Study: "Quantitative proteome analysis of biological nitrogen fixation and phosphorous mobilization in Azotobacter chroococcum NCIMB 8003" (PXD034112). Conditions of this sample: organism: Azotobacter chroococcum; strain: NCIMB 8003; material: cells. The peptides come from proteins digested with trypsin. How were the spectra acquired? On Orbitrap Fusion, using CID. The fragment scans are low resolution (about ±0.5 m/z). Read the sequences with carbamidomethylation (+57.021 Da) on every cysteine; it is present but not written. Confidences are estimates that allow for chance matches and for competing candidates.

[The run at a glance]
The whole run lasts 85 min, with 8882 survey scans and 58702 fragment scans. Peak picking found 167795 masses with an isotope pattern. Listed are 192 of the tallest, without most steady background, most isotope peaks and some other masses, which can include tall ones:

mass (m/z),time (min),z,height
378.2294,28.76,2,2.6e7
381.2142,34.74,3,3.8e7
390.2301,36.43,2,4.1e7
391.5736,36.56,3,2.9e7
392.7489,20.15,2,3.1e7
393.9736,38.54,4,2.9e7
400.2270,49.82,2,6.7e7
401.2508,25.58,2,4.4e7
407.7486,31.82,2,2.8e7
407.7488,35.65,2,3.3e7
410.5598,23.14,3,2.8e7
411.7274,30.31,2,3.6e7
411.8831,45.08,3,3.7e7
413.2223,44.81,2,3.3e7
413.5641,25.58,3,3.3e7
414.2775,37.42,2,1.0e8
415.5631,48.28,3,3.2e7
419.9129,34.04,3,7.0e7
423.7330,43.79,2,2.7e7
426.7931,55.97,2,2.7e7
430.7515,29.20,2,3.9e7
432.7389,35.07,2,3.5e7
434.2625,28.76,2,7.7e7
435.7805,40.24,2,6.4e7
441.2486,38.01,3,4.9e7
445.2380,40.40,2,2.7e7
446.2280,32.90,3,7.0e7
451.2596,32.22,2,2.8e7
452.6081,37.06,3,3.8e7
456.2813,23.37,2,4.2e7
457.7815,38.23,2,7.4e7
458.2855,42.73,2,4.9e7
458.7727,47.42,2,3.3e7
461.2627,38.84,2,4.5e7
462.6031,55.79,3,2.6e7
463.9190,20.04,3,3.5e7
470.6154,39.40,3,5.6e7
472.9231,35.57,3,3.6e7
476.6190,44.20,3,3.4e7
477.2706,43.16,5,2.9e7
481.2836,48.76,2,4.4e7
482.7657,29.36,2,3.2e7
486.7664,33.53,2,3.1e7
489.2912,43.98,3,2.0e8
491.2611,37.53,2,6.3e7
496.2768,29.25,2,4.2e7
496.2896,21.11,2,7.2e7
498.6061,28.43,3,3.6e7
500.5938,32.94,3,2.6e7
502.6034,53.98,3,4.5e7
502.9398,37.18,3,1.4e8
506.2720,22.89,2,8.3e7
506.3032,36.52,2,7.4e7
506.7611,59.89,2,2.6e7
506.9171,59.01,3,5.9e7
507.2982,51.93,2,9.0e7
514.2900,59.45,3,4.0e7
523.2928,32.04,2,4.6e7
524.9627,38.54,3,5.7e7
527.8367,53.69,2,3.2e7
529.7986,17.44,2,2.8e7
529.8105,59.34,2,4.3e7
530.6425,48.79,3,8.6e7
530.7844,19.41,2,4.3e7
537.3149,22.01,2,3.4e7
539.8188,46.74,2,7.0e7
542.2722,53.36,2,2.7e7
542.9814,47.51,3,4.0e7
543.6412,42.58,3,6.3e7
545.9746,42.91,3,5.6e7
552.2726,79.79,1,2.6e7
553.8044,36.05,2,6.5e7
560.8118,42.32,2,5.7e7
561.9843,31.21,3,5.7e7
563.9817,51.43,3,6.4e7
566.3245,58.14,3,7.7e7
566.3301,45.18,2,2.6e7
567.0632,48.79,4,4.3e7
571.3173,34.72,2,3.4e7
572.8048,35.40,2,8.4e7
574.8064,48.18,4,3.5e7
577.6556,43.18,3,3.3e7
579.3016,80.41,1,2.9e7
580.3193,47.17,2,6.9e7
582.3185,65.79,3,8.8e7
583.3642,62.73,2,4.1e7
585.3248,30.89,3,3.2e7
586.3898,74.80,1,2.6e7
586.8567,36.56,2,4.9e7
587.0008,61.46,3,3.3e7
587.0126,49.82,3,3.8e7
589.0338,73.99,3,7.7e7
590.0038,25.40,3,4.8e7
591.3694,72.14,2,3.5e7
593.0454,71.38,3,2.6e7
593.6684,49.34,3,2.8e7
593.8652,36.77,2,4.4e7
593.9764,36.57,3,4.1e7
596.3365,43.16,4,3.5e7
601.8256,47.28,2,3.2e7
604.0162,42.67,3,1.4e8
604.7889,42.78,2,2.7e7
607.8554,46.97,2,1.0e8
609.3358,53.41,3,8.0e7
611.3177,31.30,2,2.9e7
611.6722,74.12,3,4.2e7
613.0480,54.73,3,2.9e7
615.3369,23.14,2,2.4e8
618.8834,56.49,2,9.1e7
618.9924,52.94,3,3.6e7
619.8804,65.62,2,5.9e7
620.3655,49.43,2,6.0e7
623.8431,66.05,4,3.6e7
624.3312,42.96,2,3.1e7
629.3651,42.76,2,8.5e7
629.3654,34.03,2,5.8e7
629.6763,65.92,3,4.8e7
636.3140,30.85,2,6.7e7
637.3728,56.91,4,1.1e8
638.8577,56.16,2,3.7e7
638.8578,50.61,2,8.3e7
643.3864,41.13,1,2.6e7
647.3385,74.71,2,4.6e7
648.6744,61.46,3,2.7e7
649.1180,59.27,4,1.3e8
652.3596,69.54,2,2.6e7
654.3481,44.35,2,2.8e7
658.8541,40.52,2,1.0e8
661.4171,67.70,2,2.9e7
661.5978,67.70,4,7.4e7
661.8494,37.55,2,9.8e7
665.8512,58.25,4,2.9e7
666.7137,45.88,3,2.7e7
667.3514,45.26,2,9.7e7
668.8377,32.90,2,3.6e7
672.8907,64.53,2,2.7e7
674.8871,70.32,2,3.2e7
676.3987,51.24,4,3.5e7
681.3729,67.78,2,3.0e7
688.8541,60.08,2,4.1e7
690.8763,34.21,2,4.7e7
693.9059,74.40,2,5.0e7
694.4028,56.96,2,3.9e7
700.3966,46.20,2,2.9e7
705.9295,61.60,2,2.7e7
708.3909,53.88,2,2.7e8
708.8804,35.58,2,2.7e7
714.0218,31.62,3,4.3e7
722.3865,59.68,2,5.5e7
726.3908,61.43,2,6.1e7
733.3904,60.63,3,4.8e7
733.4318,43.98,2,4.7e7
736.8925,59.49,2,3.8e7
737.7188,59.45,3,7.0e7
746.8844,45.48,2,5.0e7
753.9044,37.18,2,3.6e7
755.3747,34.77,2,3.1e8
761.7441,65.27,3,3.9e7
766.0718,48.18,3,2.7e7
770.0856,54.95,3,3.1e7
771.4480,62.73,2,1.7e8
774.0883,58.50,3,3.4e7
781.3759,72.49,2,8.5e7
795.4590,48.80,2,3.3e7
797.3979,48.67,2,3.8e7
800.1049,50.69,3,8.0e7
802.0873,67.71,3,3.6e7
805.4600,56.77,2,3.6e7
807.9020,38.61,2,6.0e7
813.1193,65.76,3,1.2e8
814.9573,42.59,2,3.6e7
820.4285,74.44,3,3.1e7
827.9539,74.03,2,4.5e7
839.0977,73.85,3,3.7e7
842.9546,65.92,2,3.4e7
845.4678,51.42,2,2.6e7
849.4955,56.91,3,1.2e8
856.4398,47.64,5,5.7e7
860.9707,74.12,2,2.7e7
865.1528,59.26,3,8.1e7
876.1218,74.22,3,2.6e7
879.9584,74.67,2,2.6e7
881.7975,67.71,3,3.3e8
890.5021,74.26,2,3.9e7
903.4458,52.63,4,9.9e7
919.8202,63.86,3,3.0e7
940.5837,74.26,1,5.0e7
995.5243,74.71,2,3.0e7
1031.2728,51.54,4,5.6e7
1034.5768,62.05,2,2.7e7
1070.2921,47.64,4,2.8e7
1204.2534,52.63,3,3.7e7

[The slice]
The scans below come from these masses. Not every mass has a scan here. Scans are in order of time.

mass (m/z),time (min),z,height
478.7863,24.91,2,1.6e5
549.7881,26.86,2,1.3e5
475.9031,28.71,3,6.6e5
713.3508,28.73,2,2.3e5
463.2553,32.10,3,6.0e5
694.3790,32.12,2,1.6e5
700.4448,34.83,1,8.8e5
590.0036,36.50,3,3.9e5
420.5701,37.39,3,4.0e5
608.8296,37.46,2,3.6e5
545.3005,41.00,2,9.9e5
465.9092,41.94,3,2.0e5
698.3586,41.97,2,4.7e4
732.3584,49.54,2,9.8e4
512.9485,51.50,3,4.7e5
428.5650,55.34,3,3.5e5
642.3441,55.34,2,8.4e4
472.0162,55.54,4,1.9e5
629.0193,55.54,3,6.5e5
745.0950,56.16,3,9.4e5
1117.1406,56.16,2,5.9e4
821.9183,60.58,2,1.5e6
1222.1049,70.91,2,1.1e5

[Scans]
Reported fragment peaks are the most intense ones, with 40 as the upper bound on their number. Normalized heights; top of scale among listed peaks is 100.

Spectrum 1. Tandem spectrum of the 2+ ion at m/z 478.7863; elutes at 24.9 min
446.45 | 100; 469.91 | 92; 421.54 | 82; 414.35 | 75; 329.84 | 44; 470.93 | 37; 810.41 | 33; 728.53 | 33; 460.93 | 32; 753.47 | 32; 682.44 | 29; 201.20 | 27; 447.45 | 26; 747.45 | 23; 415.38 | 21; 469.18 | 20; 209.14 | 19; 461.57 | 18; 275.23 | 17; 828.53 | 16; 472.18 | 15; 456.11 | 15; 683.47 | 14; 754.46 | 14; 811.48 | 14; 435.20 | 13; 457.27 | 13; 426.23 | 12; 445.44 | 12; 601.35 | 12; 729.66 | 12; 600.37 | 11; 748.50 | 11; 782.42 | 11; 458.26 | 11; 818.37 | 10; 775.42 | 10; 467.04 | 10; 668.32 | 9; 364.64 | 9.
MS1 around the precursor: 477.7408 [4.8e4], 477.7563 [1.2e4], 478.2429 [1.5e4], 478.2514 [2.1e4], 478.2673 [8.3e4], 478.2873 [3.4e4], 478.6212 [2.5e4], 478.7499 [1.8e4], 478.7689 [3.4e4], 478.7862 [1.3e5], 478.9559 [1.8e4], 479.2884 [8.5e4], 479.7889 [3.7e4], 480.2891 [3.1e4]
Assignments: 275.23 -> y3; 728.53 -> y7; 421.54 -> y8^2; 682.44 -> b6; 753.47 -> b7; 810.41 -> b8; 201.20 -> a2; 469.91 -> precursor-H2O^2; 683.47 -> b6 13C; 729.66 -> y7 13C; 754.46 -> b7 13C; 811.48 -> b8 13C
First choice: DLTRPVAGK
ID confidence: 95%

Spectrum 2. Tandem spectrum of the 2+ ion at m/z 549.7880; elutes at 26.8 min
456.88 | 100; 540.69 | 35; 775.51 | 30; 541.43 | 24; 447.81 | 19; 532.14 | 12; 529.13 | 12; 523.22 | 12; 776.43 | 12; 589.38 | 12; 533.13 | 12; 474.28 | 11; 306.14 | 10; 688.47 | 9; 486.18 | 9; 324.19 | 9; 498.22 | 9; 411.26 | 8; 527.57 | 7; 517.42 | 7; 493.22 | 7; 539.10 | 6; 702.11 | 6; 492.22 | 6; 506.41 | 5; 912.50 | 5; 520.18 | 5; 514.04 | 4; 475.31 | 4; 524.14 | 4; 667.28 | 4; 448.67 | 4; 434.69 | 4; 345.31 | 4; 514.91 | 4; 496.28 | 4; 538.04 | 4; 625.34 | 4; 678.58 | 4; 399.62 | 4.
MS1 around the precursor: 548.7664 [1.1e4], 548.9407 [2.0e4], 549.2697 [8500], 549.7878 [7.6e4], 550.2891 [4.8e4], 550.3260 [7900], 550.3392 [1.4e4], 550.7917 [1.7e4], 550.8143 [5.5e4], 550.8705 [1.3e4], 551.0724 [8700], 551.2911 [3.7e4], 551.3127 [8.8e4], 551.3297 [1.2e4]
Assignments: 345.31 -> y3; 474.28 -> y4; 589.38 -> y5; 688.47 -> y6; 775.51 -> y7; 912.50 -> y8; 456.88 -> y8^2; 506.41 -> y9^2; 324.19 -> b3; 411.26 -> b4; 625.34 -> b6; 447.81 -> y8-H2O^2; 306.14 -> b3-H2O; 492.22 -> b5-H2O; 540.69 -> precursor-H2O^2; 475.31 -> y4 13C; 776.43 -> y7 13C
First choice: SVHSVDELGR
ID confidence: 99%

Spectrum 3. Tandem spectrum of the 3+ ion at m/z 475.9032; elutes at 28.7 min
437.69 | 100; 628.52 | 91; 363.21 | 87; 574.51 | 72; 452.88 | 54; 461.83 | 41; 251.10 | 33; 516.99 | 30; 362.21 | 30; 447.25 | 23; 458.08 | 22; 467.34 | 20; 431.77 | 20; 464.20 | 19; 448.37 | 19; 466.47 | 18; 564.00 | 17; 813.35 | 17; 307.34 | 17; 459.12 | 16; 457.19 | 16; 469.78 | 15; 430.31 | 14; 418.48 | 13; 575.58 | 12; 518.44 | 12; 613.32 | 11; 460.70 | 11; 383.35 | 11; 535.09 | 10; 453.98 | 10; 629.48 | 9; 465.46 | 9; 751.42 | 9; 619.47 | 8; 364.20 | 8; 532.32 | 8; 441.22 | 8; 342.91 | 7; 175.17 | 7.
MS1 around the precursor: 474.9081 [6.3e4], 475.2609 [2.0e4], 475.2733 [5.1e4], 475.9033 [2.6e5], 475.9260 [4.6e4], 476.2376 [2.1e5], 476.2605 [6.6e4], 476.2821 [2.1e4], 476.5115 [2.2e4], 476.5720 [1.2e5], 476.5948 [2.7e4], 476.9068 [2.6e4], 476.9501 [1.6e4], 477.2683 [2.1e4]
Assignments: 175.17 -> y1; 363.21 -> y3; 613.32 -> y5; 307.34 -> y5^2; 342.91 -> y6^2; 452.88 -> y8^2; 516.99 -> y9^2; 574.51 -> y10^2; 383.35 -> y10^3; 437.69 -> y11^3; 813.35 -> b7; 532.32 -> b9^2; 251.10 -> a2; 364.20 -> y3 13C
First choice: DYDKGYAHISTR
ID confidence: 99%

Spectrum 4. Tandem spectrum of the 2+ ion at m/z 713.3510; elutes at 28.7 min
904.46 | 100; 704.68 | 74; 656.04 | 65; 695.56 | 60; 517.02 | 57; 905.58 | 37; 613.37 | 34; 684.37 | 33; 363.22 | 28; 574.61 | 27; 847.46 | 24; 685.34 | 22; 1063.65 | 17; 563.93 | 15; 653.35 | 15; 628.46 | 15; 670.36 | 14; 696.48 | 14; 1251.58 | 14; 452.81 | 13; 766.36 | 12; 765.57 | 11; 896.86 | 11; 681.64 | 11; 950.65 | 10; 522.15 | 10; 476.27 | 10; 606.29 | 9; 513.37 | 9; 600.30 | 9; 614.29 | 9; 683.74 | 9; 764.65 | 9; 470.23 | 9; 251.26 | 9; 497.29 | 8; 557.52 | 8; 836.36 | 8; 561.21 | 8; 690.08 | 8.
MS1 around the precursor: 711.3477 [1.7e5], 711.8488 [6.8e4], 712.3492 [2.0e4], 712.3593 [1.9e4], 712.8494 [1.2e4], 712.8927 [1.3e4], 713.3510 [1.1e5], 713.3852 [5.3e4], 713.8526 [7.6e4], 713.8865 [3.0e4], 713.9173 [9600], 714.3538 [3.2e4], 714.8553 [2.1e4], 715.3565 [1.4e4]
The same neutral mass as scan 3, at another charge and at about the same time. Recurring here: scan 3's y3, y5, y8^2, y9^2 and y10^2.
Assignments: 363.22 -> y3; 476.27 -> y4; 613.37 -> y5; 684.37 -> y6; 847.46 -> y7; 904.46 -> y8; 452.81 -> y8^2; 517.02 -> y9^2; 574.61 -> y10^2; 656.04 -> y11^2; 522.15 -> b4; 1063.65 -> b9; 1251.58 -> b11; 561.21 -> b5-H2O; 251.26 -> a2; 704.68 -> precursor-H2O^2; 614.29 -> y5 13C; 905.58 -> y8 13C
First choice: DYDKGYAHISTR
ID confidence: 99%

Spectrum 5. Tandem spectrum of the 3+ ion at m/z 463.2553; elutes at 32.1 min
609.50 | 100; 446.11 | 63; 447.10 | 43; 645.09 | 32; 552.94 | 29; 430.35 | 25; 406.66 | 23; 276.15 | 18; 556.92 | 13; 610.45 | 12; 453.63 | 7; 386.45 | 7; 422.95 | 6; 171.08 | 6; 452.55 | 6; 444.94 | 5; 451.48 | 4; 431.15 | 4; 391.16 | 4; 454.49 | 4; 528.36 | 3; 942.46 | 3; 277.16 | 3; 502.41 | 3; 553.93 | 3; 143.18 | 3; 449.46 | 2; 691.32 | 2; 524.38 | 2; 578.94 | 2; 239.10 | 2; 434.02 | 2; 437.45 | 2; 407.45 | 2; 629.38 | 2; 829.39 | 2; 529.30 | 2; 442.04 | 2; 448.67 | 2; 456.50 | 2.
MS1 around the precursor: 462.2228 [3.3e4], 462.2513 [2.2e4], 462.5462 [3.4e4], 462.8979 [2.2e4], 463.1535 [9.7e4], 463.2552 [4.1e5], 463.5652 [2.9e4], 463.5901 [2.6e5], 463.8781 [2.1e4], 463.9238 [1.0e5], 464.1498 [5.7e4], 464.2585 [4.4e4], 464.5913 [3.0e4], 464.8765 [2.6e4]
Assignments: 276.15 -> y2; 391.16 -> y3; 528.36 -> y4; 691.32 -> y5; 524.38 -> y8^2; 552.94 -> y9^2; 609.50 -> y10^2; 406.66 -> y10^3; 645.09 -> y11^2; 430.35 -> y11^3; 171.08 -> b2; 556.92 -> b10^2; 143.18 -> a2
First choice: VALGDKLYHDTR
ID confidence: 99%

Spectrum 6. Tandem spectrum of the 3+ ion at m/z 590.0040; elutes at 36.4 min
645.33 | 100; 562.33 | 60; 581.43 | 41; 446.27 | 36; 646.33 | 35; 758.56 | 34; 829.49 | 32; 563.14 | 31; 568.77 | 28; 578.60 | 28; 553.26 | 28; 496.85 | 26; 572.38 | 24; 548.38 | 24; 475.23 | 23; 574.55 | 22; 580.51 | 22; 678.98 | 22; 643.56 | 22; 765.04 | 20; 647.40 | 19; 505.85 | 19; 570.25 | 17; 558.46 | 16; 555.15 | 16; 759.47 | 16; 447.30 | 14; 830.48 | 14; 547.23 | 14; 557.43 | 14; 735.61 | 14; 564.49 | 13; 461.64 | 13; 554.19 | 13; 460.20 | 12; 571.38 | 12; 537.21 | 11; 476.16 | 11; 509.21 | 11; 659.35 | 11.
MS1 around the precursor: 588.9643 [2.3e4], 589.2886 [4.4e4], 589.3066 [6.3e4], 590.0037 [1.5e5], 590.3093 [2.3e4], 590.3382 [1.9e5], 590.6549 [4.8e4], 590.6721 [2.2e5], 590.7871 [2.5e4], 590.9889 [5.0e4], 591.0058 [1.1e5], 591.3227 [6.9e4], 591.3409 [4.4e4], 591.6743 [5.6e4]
Assignments: 475.23 -> y4; 645.33 -> y6; 758.56 -> y7; 829.49 -> y8; 505.85 -> b9^2; 562.33 -> b10^2; 646.33 -> y6 13C; 759.47 -> y7 13C; 830.48 -> y8 13C
First choice: EREPKAEVAIGLTQAR
ID confidence: 90%

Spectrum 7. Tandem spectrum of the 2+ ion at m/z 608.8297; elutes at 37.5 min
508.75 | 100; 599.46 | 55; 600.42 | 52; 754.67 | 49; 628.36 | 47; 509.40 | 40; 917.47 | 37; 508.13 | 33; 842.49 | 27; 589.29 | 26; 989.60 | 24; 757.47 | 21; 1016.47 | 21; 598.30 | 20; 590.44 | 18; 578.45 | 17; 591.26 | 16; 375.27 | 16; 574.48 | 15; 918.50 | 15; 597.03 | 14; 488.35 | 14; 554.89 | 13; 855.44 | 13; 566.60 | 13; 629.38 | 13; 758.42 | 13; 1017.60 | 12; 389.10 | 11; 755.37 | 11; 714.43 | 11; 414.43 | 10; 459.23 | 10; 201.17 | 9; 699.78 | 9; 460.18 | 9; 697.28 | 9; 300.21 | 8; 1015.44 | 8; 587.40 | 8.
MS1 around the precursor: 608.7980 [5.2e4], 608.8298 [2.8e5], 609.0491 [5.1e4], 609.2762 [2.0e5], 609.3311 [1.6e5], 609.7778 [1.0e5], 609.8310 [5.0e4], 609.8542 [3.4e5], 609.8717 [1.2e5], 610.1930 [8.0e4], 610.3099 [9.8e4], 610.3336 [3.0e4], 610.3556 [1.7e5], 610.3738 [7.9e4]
Assignments: 375.27 -> y3; 628.36 -> y6; 757.47 -> y7; 917.47 -> y8; 459.23 -> y8^2; 1016.47 -> y9; 508.75 -> y9^2; 201.17 -> b2; 300.21 -> b3; 589.29 -> b5; 842.49 -> b8; 599.46 -> precursor-H2O^2; 629.38 -> y6 13C; 758.42 -> y7 13C; 918.50 -> y8 13C; 1017.60 -> y9 13C
First choice: TVVCEPGVVTR
ID confidence: 99%

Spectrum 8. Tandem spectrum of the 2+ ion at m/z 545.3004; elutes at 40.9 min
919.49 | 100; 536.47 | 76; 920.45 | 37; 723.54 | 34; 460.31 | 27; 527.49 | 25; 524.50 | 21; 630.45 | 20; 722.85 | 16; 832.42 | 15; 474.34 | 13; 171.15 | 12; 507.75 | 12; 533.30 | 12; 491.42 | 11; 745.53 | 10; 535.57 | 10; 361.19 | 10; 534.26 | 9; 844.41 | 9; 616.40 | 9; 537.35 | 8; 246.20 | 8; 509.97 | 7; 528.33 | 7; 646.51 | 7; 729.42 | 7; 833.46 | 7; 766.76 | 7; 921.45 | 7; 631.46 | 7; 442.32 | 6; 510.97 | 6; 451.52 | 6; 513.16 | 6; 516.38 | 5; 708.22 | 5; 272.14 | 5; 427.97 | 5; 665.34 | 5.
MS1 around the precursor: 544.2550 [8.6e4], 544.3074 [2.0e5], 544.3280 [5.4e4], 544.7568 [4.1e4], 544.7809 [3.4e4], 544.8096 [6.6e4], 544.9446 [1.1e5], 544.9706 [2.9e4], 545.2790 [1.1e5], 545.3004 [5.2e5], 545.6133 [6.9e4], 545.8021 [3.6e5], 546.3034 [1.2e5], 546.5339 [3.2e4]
Assignments: 246.20 -> y2; 361.19 -> y3; 474.34 -> y4; 630.45 -> y6; 745.53 -> y7; 832.42 -> y8; 919.49 -> y9; 509.97 -> y10^2; 171.15 -> b2; 616.40 -> b7; 729.42 -> b8; 844.41 -> b9; 442.32 -> b5-H2O; 460.31 -> b5 or y9^2; 536.47 -> precursor-H2O^2; 631.46 -> y6 13C; 833.46 -> y8 13C; 920.45 -> y9 13C
First choice: AVSSDGVLDVK
ID confidence: 99%

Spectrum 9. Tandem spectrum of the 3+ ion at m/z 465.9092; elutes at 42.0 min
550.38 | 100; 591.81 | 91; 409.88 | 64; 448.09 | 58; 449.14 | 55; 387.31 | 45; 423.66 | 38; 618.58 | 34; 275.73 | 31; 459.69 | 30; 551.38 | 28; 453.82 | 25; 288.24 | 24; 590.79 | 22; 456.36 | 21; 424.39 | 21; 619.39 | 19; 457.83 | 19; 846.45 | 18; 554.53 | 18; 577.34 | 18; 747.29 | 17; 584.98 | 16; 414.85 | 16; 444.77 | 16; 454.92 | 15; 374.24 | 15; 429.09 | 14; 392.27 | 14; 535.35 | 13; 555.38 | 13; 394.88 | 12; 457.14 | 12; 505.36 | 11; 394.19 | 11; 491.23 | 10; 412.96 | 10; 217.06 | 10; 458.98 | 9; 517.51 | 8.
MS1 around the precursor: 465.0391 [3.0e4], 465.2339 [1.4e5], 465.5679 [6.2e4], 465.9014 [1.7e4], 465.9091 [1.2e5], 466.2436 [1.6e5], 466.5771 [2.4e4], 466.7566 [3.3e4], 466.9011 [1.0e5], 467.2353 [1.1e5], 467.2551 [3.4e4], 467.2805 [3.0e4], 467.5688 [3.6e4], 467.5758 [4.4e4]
Assignments: 288.24 -> y2; 387.31 -> y3; 550.38 -> y4; 275.73 -> y4^2; 618.58 -> y10^2; 747.29 -> b6; 846.45 -> b7; 423.66 -> b7^2; 505.36 -> b8^2; 414.85 -> b7-H2O^2; 551.38 -> y4 13C
First choice: CEKVDDVYVLR
ID confidence: 99%

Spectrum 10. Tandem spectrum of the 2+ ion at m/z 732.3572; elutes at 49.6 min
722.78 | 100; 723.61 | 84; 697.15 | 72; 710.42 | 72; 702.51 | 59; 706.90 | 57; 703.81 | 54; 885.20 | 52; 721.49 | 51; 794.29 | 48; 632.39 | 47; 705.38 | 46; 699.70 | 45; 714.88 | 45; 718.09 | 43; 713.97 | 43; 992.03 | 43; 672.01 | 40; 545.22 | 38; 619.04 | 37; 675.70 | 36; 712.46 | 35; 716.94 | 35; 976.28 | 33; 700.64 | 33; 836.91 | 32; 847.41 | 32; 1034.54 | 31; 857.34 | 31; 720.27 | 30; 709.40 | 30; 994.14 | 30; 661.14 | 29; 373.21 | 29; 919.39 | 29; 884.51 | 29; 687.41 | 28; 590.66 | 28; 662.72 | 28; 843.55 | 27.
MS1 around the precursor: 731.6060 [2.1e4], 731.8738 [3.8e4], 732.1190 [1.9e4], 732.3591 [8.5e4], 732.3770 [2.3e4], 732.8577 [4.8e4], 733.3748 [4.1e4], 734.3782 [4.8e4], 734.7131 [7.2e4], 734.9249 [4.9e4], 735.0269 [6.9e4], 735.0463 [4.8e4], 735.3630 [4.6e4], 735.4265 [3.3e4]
Assignments: 373.21 -> y3; 1034.54 -> y9; 705.38 -> b6; 994.14 -> b9; 687.41 -> b6-H2O
First choice: IGQMCDSDSPLLK
ID confidence: 99%

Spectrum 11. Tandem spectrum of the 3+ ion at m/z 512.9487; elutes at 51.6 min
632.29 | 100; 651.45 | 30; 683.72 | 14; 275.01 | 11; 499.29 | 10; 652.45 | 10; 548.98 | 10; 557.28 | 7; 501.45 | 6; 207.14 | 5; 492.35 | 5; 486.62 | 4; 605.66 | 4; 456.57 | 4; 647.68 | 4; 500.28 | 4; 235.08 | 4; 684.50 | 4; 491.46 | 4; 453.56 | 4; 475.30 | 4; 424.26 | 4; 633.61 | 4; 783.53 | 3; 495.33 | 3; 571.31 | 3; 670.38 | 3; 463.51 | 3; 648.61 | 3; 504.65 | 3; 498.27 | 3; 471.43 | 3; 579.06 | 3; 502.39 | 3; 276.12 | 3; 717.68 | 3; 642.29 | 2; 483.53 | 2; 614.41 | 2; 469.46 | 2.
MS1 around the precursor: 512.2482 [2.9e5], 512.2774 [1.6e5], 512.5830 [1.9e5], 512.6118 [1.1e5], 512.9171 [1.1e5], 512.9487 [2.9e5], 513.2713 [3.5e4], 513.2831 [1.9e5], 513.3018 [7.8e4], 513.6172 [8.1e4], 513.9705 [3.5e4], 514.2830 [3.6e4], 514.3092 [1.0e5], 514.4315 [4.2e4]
Assignments: 499.29 -> y5; 275.01 -> b2; 632.29 -> b5 or b12^2; 500.28 -> y5 13C
First choice: NCPFIGHVLPGAVR
ID confidence: 90%

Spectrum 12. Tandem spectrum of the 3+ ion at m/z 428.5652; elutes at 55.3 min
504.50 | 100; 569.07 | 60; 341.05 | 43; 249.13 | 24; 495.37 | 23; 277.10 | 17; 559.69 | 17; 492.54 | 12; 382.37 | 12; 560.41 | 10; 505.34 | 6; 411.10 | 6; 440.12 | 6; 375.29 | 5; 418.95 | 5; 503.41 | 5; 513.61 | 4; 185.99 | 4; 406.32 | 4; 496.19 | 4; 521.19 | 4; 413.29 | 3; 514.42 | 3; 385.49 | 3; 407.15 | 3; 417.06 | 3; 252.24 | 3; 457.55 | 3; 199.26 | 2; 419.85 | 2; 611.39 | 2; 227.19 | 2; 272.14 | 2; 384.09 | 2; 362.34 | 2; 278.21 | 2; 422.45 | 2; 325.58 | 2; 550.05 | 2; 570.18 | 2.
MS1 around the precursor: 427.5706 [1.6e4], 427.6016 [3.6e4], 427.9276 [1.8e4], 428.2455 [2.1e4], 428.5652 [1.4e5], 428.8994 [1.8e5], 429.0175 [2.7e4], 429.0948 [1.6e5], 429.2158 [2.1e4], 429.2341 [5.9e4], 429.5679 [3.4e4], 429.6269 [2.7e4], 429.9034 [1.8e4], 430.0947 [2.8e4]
Assignments: 375.29 -> y3; 503.41 -> y4; 504.50 -> y8^2; 569.07 -> y9^2; 277.10 -> b2; 406.32 -> b3; 521.19 -> b4; 495.37 -> y8-H2O^2; 249.13 -> a2; 382.37 -> y6^2 or b6-H2O^2
First choice: FEEDLFKISR
ID confidence: 99%

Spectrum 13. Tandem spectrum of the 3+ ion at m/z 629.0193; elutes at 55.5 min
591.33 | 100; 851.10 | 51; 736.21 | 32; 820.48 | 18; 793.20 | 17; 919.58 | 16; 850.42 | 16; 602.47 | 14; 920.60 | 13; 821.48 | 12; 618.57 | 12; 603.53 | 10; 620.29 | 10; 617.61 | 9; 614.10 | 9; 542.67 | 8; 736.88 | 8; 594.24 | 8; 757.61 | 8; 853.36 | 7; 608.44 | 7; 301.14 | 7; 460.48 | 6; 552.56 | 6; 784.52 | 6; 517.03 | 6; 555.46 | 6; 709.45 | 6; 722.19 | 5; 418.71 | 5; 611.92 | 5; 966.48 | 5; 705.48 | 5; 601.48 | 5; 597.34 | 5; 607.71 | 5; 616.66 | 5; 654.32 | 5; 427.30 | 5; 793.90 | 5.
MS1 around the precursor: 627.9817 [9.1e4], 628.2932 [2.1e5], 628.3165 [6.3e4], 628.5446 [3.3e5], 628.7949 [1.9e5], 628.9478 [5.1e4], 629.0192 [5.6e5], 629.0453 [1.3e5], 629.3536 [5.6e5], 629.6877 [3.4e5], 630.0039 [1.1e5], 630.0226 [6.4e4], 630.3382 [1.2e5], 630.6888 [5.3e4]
Assignments: 705.48 -> y6; 820.48 -> y7; 919.58 -> y8; 460.48 -> y8^2; 517.03 -> y9^2; 552.56 -> y10^2; 616.66 -> y11^2; 736.21 -> y14^2; 850.42 -> y16^2; 654.32 -> b7; 853.36 -> b9; 427.30 -> b9^2; 966.48 -> b10; 793.20 -> y15^2 or b15^2
First choice: GKDNPAAQALVDYLKGPK
ID confidence: 99%

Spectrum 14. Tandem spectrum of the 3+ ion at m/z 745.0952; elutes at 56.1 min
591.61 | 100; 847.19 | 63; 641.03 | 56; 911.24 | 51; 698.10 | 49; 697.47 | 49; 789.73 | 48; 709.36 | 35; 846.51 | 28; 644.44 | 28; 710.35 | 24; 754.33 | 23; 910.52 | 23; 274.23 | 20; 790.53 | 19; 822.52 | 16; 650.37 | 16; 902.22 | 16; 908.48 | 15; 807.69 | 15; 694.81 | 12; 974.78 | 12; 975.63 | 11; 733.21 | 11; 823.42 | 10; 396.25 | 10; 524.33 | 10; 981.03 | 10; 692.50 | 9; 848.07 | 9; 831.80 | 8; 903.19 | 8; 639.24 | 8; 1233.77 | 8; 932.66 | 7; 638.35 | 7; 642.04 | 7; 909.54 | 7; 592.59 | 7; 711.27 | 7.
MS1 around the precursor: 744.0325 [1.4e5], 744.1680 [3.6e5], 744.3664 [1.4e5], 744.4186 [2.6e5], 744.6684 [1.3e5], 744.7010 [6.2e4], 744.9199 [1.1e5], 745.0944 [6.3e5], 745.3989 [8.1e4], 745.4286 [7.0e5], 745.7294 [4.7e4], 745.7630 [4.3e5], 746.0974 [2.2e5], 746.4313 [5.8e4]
Assignments: 274.23 -> y2; 591.61 -> y10^2; 641.03 -> y11^2; 697.47 -> y12^2; 754.33 -> y13^2; 789.73 -> y14^2; 846.51 -> y15^2; 910.52 -> y16^2; 974.78 -> y17^2; 650.37 -> y17^3; 981.03 -> b18^2; 396.25 -> b4-H2O; 524.33 -> b5-H2O; 638.35 -> b6-H2O; 709.36 -> b7-H2O; 822.52 -> b8-H2O
First choice: EGVQQNAILVPQQAVIRDVR
ID confidence: 90%

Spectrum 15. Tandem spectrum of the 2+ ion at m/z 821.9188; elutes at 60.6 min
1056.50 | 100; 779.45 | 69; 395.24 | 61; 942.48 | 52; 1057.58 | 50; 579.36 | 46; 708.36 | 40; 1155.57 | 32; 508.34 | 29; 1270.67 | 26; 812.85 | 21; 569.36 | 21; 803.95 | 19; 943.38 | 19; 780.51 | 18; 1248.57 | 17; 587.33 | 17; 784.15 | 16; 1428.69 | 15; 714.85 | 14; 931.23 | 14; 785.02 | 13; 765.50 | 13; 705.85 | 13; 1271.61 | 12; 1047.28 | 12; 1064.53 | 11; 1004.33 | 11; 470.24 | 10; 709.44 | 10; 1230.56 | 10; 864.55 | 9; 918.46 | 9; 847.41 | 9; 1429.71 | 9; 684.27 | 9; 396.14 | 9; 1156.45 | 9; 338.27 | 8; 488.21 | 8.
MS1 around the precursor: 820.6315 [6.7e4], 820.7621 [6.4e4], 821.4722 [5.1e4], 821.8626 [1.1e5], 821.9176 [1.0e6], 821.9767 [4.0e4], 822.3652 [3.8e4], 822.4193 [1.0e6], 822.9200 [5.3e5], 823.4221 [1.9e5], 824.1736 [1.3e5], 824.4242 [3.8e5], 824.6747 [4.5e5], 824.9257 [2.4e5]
Assignments: 338.27 -> y2; 395.24 -> y3; 508.34 -> y4; 579.36 -> y5; 708.36 -> y6; 779.45 -> y7; 942.48 -> y8; 1056.50 -> y9; 1155.57 -> y10; 1270.67 -> y11; 1428.69 -> y13; 714.85 -> y13^2; 765.50 -> y14^2; 488.21 -> b5; 587.33 -> b6; 864.55 -> b8; 1064.53 -> b10; 1248.57 -> b12; 705.85 -> y13-H2O^2; 470.24 -> b5-H2O; 569.36 -> b6-H2O; 684.27 -> b7-NH3; 847.41 -> b8-NH3; 918.46 -> b9-NH3; 1230.56 -> b12-H2O; 812.85 -> precursor-H2O^2; 396.14 -> y3 13C; 709.44 -> y6 13C; 780.51 -> y7 13C; 943.38 -> y8 13C; 1057.58 -> y9 13C; 1156.45 -> y10 13C; 1271.61 -> y11 13C; 1429.71 -> y13 13C
First choice: LTSADVNYAEALGYR
ID confidence: 99%

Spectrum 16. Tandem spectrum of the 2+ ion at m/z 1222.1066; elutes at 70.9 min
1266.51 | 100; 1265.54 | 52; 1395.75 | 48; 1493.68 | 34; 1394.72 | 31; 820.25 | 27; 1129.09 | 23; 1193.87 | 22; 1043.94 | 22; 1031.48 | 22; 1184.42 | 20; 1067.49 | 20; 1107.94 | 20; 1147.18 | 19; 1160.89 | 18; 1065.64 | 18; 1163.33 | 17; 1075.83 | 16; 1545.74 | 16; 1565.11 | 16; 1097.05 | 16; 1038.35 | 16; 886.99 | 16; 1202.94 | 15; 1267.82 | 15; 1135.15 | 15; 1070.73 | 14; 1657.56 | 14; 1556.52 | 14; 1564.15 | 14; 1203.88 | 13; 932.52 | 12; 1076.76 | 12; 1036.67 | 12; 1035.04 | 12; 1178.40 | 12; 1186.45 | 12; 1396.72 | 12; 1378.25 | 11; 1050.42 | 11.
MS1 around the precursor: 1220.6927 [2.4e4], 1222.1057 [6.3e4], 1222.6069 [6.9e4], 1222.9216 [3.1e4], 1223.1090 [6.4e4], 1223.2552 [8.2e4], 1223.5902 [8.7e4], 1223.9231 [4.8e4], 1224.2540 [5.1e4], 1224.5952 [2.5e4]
Assignments: 1067.49 -> y10; 1265.54 -> y12; 1394.72 -> y13; 1493.68 -> y14; 1178.40 -> b11; 1050.42 -> y10-NH3; 932.52 -> b9-H2O; 1031.48 -> b10-H2O
First choice: VLEETGGTYVEPTVFDGVSNAMK
ID confidence: 60%

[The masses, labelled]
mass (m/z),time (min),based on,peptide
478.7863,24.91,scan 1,DLTRPVAGK
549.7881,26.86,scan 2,SVHSVDELGR
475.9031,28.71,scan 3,DYDKGYAHISTR
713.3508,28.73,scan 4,DYDKGYAHISTR
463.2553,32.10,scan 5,VALGDKLYHDTR
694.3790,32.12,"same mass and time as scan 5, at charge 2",VALGDKLYHDTR
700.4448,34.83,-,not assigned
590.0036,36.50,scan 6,EREPKAEVAIGLTQAR
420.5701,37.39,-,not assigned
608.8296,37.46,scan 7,TVVCEPGVVTR
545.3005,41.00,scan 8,AVSSDGVLDVK
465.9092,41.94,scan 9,CEKVDDVYVLR
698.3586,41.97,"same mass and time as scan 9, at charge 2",CEKVDDVYVLR
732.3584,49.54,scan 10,IGQMCDSDSPLLK
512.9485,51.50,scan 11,NCPFIGHVLPGAVR
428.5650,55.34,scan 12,FEEDLFKISR
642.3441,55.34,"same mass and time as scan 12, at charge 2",FEEDLFKISR
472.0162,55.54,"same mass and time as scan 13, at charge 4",GKDNPAAQALVDYLKGPK
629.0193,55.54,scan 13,GKDNPAAQALVDYLKGPK
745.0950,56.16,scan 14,EGVQQNAILVPQQAVIRDVR
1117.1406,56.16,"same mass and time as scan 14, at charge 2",EGVQQNAILVPQQAVIRDVR
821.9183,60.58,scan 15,LTSADVNYAEALGYR
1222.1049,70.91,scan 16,VLEETGGTYVEPTVFDGVSNAMK (uncertain)